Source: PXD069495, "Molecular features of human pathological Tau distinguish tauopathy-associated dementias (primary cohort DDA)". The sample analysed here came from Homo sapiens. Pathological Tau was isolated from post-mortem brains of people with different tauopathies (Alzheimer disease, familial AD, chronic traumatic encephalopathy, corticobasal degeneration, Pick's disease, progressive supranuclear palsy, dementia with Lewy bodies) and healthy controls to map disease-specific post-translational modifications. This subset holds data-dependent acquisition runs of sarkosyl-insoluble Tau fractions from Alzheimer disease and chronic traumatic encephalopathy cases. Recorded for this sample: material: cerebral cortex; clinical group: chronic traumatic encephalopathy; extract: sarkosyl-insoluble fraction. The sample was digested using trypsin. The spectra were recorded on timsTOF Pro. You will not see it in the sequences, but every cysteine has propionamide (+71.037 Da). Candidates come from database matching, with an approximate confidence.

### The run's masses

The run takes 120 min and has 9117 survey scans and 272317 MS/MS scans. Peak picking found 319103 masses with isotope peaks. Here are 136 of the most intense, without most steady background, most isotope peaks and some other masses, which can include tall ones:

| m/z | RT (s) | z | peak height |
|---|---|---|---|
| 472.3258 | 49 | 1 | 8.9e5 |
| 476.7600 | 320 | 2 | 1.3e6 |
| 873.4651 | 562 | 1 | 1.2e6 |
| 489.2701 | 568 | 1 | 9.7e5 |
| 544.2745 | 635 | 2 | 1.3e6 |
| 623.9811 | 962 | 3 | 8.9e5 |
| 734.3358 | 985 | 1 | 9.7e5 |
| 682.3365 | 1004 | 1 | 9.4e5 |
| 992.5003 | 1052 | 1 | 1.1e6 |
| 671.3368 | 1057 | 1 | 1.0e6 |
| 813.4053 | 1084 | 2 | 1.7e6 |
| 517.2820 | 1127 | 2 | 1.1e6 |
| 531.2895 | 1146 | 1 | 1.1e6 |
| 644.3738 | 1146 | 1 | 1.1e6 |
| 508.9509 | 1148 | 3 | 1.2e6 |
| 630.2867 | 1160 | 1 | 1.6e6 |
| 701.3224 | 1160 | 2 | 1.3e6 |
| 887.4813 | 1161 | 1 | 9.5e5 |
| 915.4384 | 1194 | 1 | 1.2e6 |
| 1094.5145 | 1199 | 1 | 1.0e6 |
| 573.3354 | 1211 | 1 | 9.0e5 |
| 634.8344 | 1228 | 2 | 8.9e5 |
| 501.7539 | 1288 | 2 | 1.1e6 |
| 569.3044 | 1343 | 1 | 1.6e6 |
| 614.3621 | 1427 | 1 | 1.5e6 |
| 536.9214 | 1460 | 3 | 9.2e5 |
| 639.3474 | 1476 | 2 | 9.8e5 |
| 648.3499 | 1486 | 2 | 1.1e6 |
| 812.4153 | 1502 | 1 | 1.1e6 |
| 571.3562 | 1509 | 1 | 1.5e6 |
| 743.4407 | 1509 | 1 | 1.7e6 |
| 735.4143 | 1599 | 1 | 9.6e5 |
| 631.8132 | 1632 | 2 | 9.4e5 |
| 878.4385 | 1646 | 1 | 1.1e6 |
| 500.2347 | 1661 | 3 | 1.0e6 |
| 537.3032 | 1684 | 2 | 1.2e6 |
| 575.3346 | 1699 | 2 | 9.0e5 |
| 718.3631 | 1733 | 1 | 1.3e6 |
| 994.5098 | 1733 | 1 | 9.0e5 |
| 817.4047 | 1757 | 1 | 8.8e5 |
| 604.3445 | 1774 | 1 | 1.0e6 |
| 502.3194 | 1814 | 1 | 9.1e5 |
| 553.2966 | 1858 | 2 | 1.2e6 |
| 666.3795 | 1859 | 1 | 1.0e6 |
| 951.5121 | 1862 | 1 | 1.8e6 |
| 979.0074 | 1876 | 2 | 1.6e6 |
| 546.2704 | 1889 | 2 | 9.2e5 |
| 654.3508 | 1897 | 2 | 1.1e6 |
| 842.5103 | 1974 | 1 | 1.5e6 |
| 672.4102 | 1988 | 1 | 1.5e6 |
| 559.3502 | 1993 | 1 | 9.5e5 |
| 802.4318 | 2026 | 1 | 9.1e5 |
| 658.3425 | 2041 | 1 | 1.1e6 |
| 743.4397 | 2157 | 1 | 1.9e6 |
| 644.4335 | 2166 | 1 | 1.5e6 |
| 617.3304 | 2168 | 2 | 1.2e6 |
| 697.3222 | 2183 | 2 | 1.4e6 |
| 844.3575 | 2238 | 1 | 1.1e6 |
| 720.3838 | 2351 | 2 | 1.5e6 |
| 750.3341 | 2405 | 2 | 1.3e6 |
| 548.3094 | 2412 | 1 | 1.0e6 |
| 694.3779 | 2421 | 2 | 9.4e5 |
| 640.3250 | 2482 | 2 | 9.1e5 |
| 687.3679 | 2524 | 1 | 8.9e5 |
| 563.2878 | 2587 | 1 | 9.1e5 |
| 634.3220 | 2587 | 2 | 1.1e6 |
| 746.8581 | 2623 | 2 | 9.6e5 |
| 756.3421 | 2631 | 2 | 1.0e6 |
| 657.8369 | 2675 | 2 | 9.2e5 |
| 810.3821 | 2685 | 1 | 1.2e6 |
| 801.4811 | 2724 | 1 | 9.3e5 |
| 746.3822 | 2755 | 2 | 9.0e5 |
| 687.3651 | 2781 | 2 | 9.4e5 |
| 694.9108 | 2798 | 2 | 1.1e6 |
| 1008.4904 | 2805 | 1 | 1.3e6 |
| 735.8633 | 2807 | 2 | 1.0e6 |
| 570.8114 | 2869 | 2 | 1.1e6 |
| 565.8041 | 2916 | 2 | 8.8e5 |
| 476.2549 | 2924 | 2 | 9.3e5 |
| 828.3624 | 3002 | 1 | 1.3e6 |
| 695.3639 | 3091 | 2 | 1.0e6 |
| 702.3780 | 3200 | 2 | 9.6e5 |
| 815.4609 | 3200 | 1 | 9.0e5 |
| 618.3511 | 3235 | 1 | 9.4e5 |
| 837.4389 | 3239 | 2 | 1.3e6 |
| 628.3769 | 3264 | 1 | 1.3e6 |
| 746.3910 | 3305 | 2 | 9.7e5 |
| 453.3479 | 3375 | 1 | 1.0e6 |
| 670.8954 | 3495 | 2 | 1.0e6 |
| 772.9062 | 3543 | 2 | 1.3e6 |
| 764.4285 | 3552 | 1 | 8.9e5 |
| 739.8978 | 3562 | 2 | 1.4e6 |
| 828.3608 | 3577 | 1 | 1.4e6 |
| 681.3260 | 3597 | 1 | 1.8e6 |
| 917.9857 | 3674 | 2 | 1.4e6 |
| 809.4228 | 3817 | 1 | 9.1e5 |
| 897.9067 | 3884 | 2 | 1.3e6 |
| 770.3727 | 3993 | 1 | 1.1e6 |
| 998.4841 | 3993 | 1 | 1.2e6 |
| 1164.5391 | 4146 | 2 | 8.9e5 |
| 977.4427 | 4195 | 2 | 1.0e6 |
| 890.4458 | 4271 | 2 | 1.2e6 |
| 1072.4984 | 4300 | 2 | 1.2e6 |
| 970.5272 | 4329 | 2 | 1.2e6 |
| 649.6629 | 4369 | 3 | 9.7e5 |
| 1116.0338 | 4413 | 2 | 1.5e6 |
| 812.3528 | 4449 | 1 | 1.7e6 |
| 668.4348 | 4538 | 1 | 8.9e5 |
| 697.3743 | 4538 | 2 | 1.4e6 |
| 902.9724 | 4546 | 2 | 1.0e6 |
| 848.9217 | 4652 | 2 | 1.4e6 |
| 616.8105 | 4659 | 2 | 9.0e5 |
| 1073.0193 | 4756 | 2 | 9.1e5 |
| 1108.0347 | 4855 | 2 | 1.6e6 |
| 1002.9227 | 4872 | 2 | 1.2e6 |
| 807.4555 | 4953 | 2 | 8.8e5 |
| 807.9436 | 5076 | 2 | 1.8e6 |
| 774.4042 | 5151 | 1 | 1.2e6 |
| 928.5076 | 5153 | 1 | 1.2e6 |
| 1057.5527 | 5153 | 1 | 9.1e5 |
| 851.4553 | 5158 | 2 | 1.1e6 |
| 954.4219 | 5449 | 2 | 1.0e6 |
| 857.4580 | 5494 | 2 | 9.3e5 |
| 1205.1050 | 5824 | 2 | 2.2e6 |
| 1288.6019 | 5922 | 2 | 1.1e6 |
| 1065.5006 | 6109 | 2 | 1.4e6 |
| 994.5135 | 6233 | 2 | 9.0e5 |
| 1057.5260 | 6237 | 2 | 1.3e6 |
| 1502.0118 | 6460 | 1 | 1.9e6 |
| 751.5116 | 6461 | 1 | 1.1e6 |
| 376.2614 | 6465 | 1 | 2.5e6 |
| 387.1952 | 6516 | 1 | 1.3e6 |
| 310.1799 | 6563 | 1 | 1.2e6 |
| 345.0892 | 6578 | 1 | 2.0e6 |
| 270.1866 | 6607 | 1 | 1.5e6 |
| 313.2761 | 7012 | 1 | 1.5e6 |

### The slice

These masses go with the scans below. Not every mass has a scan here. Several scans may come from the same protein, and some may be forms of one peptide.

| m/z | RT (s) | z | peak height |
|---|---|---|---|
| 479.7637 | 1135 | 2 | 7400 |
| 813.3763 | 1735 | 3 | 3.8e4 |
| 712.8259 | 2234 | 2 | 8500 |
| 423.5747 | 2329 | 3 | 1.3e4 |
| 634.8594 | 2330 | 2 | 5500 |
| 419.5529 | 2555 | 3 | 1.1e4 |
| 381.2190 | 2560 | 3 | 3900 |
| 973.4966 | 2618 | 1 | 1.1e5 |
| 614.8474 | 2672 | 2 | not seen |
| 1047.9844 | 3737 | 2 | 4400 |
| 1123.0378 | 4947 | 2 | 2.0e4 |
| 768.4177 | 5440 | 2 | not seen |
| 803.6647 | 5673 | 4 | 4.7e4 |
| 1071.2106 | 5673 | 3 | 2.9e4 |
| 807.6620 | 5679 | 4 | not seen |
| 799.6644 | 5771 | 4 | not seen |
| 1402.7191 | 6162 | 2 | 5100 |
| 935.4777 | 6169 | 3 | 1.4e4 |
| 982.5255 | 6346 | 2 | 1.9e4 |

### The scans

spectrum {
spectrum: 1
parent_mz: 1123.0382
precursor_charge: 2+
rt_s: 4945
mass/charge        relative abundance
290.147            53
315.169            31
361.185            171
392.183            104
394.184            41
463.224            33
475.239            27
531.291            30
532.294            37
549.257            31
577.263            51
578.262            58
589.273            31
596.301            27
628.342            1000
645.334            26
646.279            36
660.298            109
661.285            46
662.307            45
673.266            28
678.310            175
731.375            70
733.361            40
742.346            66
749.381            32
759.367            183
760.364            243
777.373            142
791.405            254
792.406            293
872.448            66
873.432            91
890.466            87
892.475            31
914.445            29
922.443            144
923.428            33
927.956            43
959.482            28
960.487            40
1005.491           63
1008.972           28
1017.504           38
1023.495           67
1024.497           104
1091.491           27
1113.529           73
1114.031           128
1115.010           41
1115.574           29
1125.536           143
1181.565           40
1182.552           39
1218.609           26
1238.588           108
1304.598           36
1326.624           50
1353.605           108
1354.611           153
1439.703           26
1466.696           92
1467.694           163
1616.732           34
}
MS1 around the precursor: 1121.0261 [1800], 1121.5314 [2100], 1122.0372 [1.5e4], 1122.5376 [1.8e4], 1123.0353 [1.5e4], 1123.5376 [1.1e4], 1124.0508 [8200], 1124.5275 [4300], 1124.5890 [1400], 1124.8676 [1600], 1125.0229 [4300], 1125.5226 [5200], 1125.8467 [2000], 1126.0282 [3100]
Shortlist:
#1 DLYANTVLS[Formyl]GGSTM[Oxidation]YPGIADR | 45%
#2 DLYANTVLSGGS[Formyl]TM[Oxidation]YPGIADR | 30%
#3 DLYANTVLSGGST[Formyl]M[Oxidation]YPGIADR | 10%
From: Beta-actin-like protein 2 (ACTBL2, Q562R1)
Fragment matches for the leading candidate: 290.15 (y2); 361.19 (y3); 531.29 (y5); 628.34 (y6); 791.41 (y7); 1008.97 (y19 2+); 392.18 (b3); 463.22 (b4); 577.26 (b5); 678.31 (b6); 777.37 (b7); 890.47 (b8); 1005.49 (b9); 660.30 (b6-H2O); 661.29 (b6-NH3); 759.37 (b7-H2O); 872.45 (b8-H2O); 873.43 (b8-NH3); 749.38 (a7); 1114.03 (precursor-H2O 2+); 315.17 (internal-NTV)

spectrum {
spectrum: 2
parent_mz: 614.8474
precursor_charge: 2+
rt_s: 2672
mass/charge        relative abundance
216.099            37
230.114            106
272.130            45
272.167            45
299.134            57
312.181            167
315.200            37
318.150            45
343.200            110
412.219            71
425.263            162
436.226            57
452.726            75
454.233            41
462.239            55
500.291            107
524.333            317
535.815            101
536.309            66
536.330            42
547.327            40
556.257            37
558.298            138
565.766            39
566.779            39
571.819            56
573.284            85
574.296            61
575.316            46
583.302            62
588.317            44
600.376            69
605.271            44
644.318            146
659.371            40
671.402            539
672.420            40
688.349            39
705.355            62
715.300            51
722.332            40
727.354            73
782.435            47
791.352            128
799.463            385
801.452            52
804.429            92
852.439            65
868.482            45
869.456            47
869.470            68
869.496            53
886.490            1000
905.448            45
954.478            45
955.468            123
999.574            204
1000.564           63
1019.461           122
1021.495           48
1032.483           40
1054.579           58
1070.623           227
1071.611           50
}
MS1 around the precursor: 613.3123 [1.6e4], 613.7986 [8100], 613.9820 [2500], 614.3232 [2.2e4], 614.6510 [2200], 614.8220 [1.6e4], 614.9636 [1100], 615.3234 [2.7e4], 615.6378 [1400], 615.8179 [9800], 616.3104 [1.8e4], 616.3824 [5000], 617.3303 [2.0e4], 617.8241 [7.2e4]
Shortlist:
#1 SAALSQFVIHR | 99%
From: Probable phospholipid-transporting ATPase IIA (ATP9A, O75110)
Fragment matches: 312.18 (y2); 425.26 (y3); 524.33 (y4); 671.40 (y5); 799.46 (y6); 886.49 (y7); 999.57 (y8); 500.29 (y8 2+); 1070.62 (y9); 535.82 (y9 2+); 230.11 (b3); 343.20 (b4); 558.30 (b6); 705.36 (b7); 804.43 (b8); 1054.58 (b10); 782.44 (y6-NH3); 868.48 (y7-H2O); 869.47 (y7-NH3); 412.22 (b5-H2O); 216.10 (internal-SQ); 462.24 (internal-SQFV)

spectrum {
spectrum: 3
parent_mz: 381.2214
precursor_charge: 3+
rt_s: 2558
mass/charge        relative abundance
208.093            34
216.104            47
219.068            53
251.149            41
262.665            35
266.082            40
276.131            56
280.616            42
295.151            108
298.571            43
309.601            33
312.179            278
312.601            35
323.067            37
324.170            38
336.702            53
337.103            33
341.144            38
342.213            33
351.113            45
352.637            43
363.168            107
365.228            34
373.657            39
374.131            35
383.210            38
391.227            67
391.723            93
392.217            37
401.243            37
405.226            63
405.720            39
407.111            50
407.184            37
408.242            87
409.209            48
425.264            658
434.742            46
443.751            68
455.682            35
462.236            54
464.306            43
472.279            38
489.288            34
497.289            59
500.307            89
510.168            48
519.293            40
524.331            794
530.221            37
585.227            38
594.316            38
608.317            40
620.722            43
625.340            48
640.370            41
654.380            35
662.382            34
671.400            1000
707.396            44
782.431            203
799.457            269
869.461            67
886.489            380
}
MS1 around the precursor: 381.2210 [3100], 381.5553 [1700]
Relative to scan 2, the neutral mass is about 87.04 Da lighter. Shared peaks include that scan's y2, y3, y4, y5, y6 and y7.
Shortlist:
#1 AALSQFVIHR | 99%
From: Probable phospholipid-transporting ATPase IIA (ATP9A, O75110)
Fragment matches: 312.18 (y2); 425.26 (y3); 524.33 (y4); 262.67 (y4 2+); 671.40 (y5); 799.46 (y6); 886.49 (y7); 443.75 (y7 2+); 295.15 (y2-NH3); 408.24 (y3-NH3); 654.38 (y5-NH3); 782.43 (y6-NH3); 391.72 (y6-NH3 2+); 869.46 (y7-NH3); 434.74 (y7-H2O 2+); 251.15 (internal-IH); 363.17 (internal-SQF); 462.24 (internal-SQFV); 497.29 (internal-FVIH)

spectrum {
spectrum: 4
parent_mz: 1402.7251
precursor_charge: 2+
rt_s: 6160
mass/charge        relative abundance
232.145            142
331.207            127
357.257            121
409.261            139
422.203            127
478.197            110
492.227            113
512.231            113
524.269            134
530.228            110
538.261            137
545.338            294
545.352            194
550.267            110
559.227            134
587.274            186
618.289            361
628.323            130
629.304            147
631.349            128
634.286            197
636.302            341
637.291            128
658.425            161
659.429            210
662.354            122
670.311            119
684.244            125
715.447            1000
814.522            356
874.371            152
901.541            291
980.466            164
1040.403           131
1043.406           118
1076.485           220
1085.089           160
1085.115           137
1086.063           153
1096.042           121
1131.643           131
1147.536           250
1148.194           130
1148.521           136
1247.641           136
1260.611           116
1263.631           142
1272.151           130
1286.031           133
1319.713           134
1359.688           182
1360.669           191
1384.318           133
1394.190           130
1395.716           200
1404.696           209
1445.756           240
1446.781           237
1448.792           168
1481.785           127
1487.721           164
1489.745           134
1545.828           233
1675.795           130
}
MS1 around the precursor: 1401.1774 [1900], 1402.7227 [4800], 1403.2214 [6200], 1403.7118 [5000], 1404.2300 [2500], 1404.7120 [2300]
Shortlist:
#1 VYQASSPDEVALVQWTESVGLTLVGR | 99%
From: Probable phospholipid-transporting ATPase IIA (ATP9A, O75110)
Fragment matches: 232.15 (y2); 331.21 (y3); 545.34 (y5); 658.43 (y6); 715.45 (y7); 814.52 (y8); 901.54 (y9); 1131.64 (y11); 1445.76 (y13); 1085.09 (y20 2+); 636.30 (b6); 1076.49 (b10); 1147.54 (b11); 1260.61 (b12); 1359.69 (b13); 1487.72 (b14); 618.29 (b6-H2O); 1394.19 (precursor-NH3 2+)

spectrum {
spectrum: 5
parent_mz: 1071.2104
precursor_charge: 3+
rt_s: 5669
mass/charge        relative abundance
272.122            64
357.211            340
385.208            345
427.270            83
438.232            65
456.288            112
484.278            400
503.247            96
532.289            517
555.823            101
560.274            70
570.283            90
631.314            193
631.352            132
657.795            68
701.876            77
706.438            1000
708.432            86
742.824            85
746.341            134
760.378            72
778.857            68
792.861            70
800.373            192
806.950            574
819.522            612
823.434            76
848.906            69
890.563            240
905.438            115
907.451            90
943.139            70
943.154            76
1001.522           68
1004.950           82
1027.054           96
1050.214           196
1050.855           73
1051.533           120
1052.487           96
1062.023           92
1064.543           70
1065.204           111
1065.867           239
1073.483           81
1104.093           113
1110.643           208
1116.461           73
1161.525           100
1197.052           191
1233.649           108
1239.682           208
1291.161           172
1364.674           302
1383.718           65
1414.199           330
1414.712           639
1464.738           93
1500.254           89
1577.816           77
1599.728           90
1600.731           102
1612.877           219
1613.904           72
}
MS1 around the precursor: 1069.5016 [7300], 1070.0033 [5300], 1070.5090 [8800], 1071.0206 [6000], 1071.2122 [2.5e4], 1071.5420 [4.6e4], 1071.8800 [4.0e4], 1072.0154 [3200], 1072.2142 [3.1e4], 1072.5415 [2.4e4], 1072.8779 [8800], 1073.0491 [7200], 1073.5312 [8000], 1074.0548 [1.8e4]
Shortlist:
#1 TTGIVM[Oxidation]DSGDGVTHIVPIYEGYALPHAILR | 90%
From: Beta-actin-like protein 2 (ACTBL2, Q562R1)
Fragment matches: 706.44 (y6); 819.52 (y7); 890.56 (y8); 1110.64 (y10); 555.82 (y10 2+); 1239.68 (y11); 701.88 (y12 2+); 1612.88 (y14); 806.95 (y14 2+); 800.37 (b16 2+); 848.91 (b17 2+); 1197.05 (b23 2+); 1065.20 (precursor-H2O 3+); 272.12 (internal-DGV); 503.25 (internal-PIYE); 560.27 (internal-PIYEG)

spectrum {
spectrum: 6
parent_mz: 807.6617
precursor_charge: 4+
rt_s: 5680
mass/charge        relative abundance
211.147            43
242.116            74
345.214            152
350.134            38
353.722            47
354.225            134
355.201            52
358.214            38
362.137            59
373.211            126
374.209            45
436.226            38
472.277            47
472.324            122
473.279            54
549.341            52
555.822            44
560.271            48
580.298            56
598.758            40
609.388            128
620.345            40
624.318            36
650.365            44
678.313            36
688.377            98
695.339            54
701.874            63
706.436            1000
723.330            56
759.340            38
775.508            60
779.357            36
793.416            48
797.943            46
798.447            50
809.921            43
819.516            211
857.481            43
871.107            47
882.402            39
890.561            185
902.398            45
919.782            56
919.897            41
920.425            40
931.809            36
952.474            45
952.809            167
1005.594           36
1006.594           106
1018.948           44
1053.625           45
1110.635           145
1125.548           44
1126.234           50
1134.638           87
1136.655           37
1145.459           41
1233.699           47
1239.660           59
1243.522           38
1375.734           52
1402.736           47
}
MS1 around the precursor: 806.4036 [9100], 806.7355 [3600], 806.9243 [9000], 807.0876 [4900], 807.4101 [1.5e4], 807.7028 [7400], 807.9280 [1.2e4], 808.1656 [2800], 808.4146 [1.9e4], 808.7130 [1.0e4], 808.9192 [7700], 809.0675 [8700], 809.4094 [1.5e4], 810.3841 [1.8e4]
Shortlist:
#1 TTGIVM[Oxidation]DSGDGVTHIVP[Oxidation]IYEGYALPHAILR | 30%
#2 TTGIVM[Oxidation]DSGDGVTH[Oxidation]IVPIYEGYALPHAILR | 5%
#3 other | 65%
From: Beta-actin-like protein 2 (ACTBL2, Q562R1), if the peptide is right
Fragment matches for the leading candidate: 472.32 (y4); 609.39 (y5); 706.44 (y6); 353.72 (y6 2+); 819.52 (y7); 890.56 (y8); 1053.63 (y9); 1110.64 (y10); 555.82 (y10 2+); 1239.66 (y11); 620.35 (y11 2+); 1402.74 (y12); 701.87 (y12 2+); 952.47 (y26 3+); 373.21 (b4); 472.28 (b5); 345.21 (y6-NH3 2+); 242.12 (b3-H2O); 355.20 (b4-H2O); 350.13 (internal-YEG); 362.14 (internal-VM[Oxidation]D)

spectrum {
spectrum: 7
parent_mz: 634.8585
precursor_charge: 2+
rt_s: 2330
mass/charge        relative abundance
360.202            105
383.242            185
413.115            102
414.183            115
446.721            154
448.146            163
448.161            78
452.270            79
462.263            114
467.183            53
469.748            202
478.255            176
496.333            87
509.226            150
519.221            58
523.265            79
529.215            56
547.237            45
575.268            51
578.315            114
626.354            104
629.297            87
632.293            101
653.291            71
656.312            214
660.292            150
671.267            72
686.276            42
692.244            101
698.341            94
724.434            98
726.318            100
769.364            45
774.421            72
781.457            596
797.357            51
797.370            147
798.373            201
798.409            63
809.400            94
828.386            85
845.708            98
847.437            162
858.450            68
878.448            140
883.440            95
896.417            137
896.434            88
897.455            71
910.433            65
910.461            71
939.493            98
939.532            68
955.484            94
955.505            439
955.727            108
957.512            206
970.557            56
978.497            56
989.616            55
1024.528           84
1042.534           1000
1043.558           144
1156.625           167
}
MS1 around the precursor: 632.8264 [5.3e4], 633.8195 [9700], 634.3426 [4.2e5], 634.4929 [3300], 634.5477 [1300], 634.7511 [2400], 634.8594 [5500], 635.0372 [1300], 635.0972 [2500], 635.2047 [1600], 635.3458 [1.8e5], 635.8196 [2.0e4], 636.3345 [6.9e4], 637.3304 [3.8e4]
Shortlist:
#1 ILSCGEVIHVK | 99%
From: Inorganic pyrophosphatase 2, mitochondrial (PPA2, Q9H2U2)
Fragment matches: 383.24 (y3); 496.33 (y4); 724.43 (y6); 781.46 (y7); 955.51 (y8); 478.26 (y8 2+); 1042.53 (y9); 578.32 (y10 2+); 469.75 (y8-NH3 2+); 1024.53 (y9-H2O); 656.31 (b6-H2O)

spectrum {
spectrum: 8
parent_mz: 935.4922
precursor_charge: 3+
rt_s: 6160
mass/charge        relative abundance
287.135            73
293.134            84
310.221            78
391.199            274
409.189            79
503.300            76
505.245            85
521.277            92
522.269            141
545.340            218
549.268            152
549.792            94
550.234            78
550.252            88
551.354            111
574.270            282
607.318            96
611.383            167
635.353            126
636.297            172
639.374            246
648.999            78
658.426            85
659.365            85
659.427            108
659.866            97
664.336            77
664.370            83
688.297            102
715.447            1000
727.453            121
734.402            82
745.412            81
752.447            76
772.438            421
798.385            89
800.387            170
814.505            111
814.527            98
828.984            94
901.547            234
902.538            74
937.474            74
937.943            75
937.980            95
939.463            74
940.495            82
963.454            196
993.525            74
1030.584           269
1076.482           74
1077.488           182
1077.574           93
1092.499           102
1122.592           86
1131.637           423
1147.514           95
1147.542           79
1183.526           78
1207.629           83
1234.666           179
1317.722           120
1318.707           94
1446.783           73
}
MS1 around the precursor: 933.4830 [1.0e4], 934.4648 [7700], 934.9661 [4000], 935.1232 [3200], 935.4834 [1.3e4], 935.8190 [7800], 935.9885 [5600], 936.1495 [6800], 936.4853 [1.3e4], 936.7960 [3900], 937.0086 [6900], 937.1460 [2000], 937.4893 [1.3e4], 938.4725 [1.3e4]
Same neutral mass as scan 4, at another charge and at about the same time. Recurring here: that scan's b10, b11, y5, y6, y7, y8, y9 and y11.
Shortlist:
#1 VYQASSPDEVALVQWTESVGLTLVGR | 99%
From: Probable phospholipid-transporting ATPase IIA (ATP9A, O75110)
Fragment matches: 545.34 (y5); 658.43 (y6); 715.45 (y7); 814.51 (y8); 901.55 (y9); 1030.58 (y10); 1131.64 (y11); 1317.72 (y12); 659.37 (y12 2+); 1207.63 (y23 2+); 391.20 (b3); 549.27 (b5); 636.30 (b6); 1076.48 (b10); 1147.51 (b11); 287.14 (internal-QAS); 659.87 (y12 2+ M+1)

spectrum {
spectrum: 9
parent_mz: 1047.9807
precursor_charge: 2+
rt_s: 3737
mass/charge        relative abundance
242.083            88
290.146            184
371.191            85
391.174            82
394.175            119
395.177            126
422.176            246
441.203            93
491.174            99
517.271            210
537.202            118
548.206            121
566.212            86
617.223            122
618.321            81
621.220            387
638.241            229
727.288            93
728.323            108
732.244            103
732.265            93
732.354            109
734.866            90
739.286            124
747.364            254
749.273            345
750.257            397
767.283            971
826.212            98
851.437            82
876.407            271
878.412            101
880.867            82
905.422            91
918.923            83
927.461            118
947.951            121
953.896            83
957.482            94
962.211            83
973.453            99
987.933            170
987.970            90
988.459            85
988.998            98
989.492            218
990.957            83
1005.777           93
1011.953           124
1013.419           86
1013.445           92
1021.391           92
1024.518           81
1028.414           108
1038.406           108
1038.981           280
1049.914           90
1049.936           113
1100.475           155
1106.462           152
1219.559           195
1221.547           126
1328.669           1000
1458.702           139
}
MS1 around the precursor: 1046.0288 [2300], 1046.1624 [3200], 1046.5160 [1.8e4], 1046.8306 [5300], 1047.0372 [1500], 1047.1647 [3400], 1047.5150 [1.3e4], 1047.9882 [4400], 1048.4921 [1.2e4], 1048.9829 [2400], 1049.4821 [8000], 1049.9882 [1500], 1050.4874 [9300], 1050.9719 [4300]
Shortlist:
#1 NSGYDTEPEIIEETNIDR | 99%
From: UPF0606 protein KIAA1549L (KIAA1549L, Q6ZVL6)
Fragment matches: 290.15 (y2); 517.27 (y4); 618.32 (y5); 747.36 (y6); 876.41 (y7); 989.49 (y8); 1328.67 (y11); 918.92 (y15 2+); 990.96 (y17 2+); 638.24 (b6); 767.28 (b7); 1106.46 (b10); 1219.56 (b11); 621.22 (b6-NH3); 749.27 (b7-H2O); 750.26 (b7-NH3); 739.29 (a7); 1038.98 (precursor-H2O 2+)

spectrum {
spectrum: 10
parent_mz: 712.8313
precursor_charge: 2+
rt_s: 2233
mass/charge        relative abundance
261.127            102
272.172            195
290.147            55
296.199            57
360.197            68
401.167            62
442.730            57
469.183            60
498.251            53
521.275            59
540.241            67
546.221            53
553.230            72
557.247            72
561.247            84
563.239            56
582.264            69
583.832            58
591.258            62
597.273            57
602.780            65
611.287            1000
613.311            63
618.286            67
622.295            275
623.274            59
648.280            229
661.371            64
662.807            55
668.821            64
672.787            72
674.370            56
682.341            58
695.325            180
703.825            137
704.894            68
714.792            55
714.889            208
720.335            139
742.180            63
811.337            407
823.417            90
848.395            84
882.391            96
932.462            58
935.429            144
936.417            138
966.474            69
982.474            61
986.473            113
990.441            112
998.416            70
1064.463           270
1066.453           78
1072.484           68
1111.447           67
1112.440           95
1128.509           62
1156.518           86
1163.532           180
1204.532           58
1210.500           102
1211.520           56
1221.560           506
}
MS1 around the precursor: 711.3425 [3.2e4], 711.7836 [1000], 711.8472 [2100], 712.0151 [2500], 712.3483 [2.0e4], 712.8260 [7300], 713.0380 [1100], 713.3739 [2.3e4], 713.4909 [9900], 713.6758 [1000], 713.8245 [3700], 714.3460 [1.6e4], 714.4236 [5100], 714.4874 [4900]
Shortlist:
#1 TLVDNAYSCDPR | 99%
From: DnaJ homolog subfamily C member 2 (DNAJC2, Q99543)
Fragment matches: 272.17 (y2); 561.25 (y4); 648.28 (y5); 811.34 (y6); 882.39 (y7); 1111.45 (y9); 1210.50 (y10); 296.20 (b3-H2O); 703.83 (precursor-H2O 2+)

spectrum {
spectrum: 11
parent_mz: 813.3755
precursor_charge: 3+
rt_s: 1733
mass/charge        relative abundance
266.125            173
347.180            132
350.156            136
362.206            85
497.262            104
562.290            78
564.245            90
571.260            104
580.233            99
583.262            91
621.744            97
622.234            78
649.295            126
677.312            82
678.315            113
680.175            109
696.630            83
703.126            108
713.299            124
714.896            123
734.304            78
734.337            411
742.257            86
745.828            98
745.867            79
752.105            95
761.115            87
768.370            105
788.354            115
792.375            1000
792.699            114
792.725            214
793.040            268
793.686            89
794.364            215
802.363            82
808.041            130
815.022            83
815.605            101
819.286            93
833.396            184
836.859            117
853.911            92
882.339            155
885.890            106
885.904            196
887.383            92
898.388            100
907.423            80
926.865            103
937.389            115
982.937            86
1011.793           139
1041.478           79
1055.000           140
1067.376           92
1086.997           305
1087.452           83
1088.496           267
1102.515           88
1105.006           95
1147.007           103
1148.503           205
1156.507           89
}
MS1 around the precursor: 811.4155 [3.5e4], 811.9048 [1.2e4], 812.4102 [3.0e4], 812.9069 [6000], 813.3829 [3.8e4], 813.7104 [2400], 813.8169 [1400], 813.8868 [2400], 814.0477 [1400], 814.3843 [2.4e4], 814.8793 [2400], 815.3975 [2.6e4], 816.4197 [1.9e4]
Shortlist:
#1 HQGVMVGMGQKDCYVGDEAQSK | 90%
From: Beta-actin-like protein 2 (ACTBL2, Q562R1)
Fragment matches: 362.21 (y3); 562.29 (y5); 677.31 (y6); 734.34 (y7); 833.40 (y8); 1087.00 (y20 2+); 266.13 (b2); 713.30 (b13-NH3 2+); 794.36 (b14-H2O 2+)

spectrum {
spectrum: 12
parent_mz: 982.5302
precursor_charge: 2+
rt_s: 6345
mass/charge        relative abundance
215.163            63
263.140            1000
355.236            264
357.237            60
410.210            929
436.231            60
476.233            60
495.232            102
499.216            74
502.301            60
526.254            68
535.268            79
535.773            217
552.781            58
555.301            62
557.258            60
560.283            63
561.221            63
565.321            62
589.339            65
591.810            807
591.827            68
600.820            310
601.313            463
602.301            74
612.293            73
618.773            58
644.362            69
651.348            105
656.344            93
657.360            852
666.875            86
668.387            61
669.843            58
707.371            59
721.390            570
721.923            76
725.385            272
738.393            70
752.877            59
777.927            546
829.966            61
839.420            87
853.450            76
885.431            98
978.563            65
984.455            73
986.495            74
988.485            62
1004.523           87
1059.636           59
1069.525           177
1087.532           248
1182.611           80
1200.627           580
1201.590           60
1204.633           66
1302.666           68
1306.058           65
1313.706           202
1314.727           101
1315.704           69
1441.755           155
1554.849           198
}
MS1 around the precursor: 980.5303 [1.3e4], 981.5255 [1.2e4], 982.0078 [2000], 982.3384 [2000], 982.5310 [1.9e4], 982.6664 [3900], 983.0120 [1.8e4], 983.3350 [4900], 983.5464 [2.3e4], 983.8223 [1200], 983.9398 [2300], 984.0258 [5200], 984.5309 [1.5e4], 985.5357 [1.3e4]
Shortlist:
#1 TPGDQILNFTILQIFPF | 98%
From: Probable phospholipid-transporting ATPase IIA (ATP9A, O75110)
Fragment matches: 263.14 (y2); 410.21 (y3); 651.35 (y5); 978.56 (y8); 499.22 (b5); 612.29 (b6); 725.39 (b7); 839.42 (b8); 986.50 (b9); 1087.53 (b10); 1200.63 (b11); 1313.71 (b12); 1441.76 (b13); 1554.85 (b14); 707.37 (b7-H2O); 1069.53 (b10-H2O); 1182.61 (b11-H2O); 355.24 (internal-QIL); 502.30 (internal-LQIF)

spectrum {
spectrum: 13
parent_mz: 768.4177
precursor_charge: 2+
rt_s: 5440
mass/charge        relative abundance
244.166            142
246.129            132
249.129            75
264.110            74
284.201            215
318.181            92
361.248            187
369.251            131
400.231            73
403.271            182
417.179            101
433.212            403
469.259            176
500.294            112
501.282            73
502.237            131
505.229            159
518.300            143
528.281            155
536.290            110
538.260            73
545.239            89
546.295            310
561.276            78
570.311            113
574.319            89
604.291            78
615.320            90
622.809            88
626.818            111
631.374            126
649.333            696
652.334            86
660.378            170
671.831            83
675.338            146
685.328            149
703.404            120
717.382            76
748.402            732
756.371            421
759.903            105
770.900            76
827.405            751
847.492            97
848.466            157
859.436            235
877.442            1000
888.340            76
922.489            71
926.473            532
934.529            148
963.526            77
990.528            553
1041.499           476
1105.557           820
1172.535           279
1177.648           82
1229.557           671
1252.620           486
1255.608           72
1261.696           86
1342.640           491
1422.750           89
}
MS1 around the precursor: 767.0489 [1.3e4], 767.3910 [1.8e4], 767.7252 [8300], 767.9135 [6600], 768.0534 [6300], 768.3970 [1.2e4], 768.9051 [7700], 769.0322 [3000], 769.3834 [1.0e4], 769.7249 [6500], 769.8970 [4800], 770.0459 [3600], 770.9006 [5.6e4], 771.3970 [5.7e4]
Shortlist:
#1 IGLFDLEVNCLTK | 99%
From: Probable phospholipid-transporting ATPase IIA (ATP9A, O75110)
Fragment matches: 361.25 (y3); 649.33 (y5); 748.40 (y6); 877.44 (y7); 990.53 (y8); 1105.56 (y9); 1252.62 (y10); 626.82 (y10 2+); 1422.75 (y12); 284.20 (b3); 546.30 (b5); 859.44 (y7-H2O); 528.28 (b5-H2O); 518.30 (a5); 759.90 (precursor-NH3 2+); 318.18 (internal-GLF); 433.21 (internal-GLFD); 505.23 (internal-FDLE)

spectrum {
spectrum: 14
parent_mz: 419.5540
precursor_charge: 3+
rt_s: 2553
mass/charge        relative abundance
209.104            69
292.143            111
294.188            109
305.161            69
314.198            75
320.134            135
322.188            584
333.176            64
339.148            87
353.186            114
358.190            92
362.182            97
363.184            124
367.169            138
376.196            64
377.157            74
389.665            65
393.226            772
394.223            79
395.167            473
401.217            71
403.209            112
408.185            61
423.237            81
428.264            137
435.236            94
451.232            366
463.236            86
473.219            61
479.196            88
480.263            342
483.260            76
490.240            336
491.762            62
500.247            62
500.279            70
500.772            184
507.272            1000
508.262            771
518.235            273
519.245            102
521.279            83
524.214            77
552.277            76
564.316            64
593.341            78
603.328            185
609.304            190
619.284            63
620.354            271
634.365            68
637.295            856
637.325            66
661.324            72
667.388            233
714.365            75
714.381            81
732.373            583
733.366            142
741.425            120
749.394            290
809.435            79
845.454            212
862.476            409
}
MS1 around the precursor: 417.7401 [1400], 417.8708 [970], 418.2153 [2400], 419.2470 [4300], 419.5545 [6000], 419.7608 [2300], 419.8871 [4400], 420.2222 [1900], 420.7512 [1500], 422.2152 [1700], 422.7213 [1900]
Shortlist:
#1 GEAHLELNAFR | 99%
From: Probable phospholipid-transporting ATPase IIA (ATP9A, O75110) (or a close relative)
Fragment matches: 322.19 (y2); 393.23 (y3); 507.27 (y4); 620.35 (y5); 749.39 (y6); 862.48 (y7); 500.28 (y8 2+); 395.17 (b4); 637.30 (b6); 305.16 (y2-NH3); 376.20 (y3-NH3); 603.33 (y5-NH3); 845.45 (y7-NH3); 423.24 (y7-NH3 2+); 491.76 (y8-NH3 2+); 377.16 (b4-H2O); 490.24 (b5-H2O); 619.28 (b6-H2O); 732.37 (b7-H2O); 609.30 (a6); 209.10 (internal-AH); 451.23 (internal-EAHL)

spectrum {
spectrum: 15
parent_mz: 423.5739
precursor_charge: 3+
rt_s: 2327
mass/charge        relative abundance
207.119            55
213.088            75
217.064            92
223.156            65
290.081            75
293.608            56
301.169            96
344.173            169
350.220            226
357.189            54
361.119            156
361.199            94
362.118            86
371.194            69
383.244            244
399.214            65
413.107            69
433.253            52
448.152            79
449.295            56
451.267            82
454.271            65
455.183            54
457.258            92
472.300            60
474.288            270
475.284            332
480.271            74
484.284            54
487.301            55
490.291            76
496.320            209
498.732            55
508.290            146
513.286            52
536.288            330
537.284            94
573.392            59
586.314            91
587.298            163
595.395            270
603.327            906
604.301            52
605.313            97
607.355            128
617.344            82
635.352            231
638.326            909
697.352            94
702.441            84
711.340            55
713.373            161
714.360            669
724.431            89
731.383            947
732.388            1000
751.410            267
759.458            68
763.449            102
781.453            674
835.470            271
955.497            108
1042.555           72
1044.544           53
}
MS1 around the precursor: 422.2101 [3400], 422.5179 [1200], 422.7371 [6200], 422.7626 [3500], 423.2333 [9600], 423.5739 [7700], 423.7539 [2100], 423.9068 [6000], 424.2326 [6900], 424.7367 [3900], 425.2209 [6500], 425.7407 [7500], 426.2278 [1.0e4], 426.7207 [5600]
The same neutral mass as scan 7, in a different charge state and at about the same time. Shared peaks include scan 7's y3, y6, y7 and y8.
Shortlist:
#1 ILSCGEVIHVK | 99%
From: Inorganic pyrophosphatase 2, mitochondrial (PPA2, Q9H2U2)
Fragment matches: 383.24 (y3); 496.32 (y4); 595.40 (y5); 724.43 (y6); 781.45 (y7); 955.50 (y8); 763.45 (y7-H2O)

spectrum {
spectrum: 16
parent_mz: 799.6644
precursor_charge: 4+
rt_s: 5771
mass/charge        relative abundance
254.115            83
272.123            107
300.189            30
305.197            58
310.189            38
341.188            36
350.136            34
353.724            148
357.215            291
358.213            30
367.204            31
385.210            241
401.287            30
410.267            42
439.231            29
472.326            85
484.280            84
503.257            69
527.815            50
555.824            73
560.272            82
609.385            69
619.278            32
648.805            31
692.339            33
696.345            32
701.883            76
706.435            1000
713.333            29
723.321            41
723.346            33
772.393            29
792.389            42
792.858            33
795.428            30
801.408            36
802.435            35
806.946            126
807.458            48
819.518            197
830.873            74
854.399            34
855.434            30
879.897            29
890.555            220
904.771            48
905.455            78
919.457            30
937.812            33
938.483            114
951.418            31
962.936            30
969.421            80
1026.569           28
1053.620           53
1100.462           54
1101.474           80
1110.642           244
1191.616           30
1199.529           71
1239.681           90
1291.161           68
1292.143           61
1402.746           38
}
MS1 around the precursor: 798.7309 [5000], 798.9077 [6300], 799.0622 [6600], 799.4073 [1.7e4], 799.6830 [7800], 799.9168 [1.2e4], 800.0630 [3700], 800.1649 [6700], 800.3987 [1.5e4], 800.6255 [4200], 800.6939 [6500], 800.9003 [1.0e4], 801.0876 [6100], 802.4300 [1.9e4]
Compared with scan 5, the neutral mass is about 15.98 Da lighter. Recurring here: scan 5's y6, y7, y8, y10, y10 2+, y11, y12 2+ and y14 2+. Moved by the same mass, divided by the ion's charge: scan 5's b16 2+ to 792.39.
Shortlist:
#1 TTGIVMDSGDGVTHIVPIYEGYALPHAILR | 90%
From: Beta-actin-like protein 2 (ACTBL2, Q562R1)
Fragment matches: 401.29 (y3); 472.33 (y4); 609.39 (y5); 305.20 (y5 2+); 706.44 (y6); 353.72 (y6 2+); 819.52 (y7); 410.27 (y7 2+); 890.56 (y8); 1053.62 (y9); 1110.64 (y10); 555.82 (y10 2+); 1239.68 (y11); 1402.75 (y12); 701.88 (y12 2+); 806.95 (y14 2+); 792.39 (b16 2+); 272.12 (internal-DGV); 350.14 (internal-YEG); 560.27 (internal-PIYEG)

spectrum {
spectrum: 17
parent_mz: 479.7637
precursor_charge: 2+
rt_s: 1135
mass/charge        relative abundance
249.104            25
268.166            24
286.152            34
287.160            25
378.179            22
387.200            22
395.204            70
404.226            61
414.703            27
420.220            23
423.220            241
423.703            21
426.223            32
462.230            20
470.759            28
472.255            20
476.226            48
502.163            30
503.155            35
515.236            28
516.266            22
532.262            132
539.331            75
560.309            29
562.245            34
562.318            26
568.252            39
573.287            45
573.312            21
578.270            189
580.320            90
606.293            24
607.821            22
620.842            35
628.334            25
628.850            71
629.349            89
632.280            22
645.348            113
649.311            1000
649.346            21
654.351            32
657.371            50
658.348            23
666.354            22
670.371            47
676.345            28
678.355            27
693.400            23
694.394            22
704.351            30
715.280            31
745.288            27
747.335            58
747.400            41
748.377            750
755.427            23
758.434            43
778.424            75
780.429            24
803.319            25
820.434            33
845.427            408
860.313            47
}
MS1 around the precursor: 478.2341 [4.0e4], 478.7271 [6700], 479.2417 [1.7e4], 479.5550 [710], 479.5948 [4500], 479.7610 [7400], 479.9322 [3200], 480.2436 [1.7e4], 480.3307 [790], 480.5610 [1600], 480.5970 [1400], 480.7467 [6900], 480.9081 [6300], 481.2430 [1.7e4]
Shortlist:
#1 LPVACTQR | 99%
From: Probable phospholipid-transporting ATPase IIA (ATP9A, O75110)
Fragment matches: 404.23 (y3); 578.27 (y4); 649.31 (y5); 748.38 (y6); 845.43 (y7); 423.22 (y7 2+); 286.15 (y2-NH3); 387.20 (y3-NH3); 632.28 (y5-NH3); 414.70 (y7-NH3 2+); 470.76 (precursor-H2O 2+); 268.17 (internal-PVA)

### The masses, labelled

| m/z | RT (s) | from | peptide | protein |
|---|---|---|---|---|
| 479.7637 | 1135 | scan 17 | LPVACTQR | ATP9A |
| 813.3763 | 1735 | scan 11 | HQGVMVGMGQKDCYVGDEAQSK | ACTBL2 |
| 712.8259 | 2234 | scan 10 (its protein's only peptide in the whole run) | TLVDNAYSCDPR | DNAJC2 (rests on one peptide) |
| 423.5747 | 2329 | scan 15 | ILSCGEVIHVK | PPA2 |
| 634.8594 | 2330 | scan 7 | ILSCGEVIHVK | PPA2 |
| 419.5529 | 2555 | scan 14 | GEAHLELNAFR | ATP9A (or a close relative) |
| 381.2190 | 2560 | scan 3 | AALSQFVIHR | ATP9A |
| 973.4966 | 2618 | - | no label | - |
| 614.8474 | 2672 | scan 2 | SAALSQFVIHR | ATP9A |
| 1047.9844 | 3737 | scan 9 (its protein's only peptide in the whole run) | NSGYDTEPEIIEETNIDR | KIAA1549L (rests on one peptide) |
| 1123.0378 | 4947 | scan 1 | DLYANTVLS[Formyl]GGSTM[Oxidation]YPGIADR (site uncertain) | ACTBL2 |
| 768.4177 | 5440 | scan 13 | IGLFDLEVNCLTK | ATP9A |
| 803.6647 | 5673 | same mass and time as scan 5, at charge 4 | TTGIVM[Oxidation]DSGDGVTHIVPIYEGYALPHAILR | ACTBL2 |
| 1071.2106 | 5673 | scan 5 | TTGIVM[Oxidation]DSGDGVTHIVPIYEGYALPHAILR | ACTBL2 |
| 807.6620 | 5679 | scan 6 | TTGIVM[Oxidation]DSGDGVTHIVP[Oxidation]IYEGYALPHAILR (only a guess) | ACTBL2, if the peptide is right |
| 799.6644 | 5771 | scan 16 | TTGIVMDSGDGVTHIVPIYEGYALPHAILR | ACTBL2 |
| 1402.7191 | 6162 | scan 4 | VYQASSPDEVALVQWTESVGLTLVGR | ATP9A |
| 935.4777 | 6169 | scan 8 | VYQASSPDEVALVQWTESVGLTLVGR | ATP9A |
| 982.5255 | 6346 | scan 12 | TPGDQILNFTILQIFPF | ATP9A |

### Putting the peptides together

- Scans 1, 5, 11 and 16: 3 peptides of Beta-actin-like protein 2 (ACTBL2, Q562R1). These scans cover residues 41-62, 149-178 and 293-313 of its 376 residues. Scan 6 may belong here too.
- Scans 2, 3, 4, 8, 12, 13, 14 and 17: 7 peptides of Probable phospholipid-transporting ATPase IIA (ATP9A, O75110). These scans cover residues 202-209, 293-305, 494-519, 528-544, 710-720 and 839-849 of its 1047 residues. 1 of the peptides could also come from a close relative.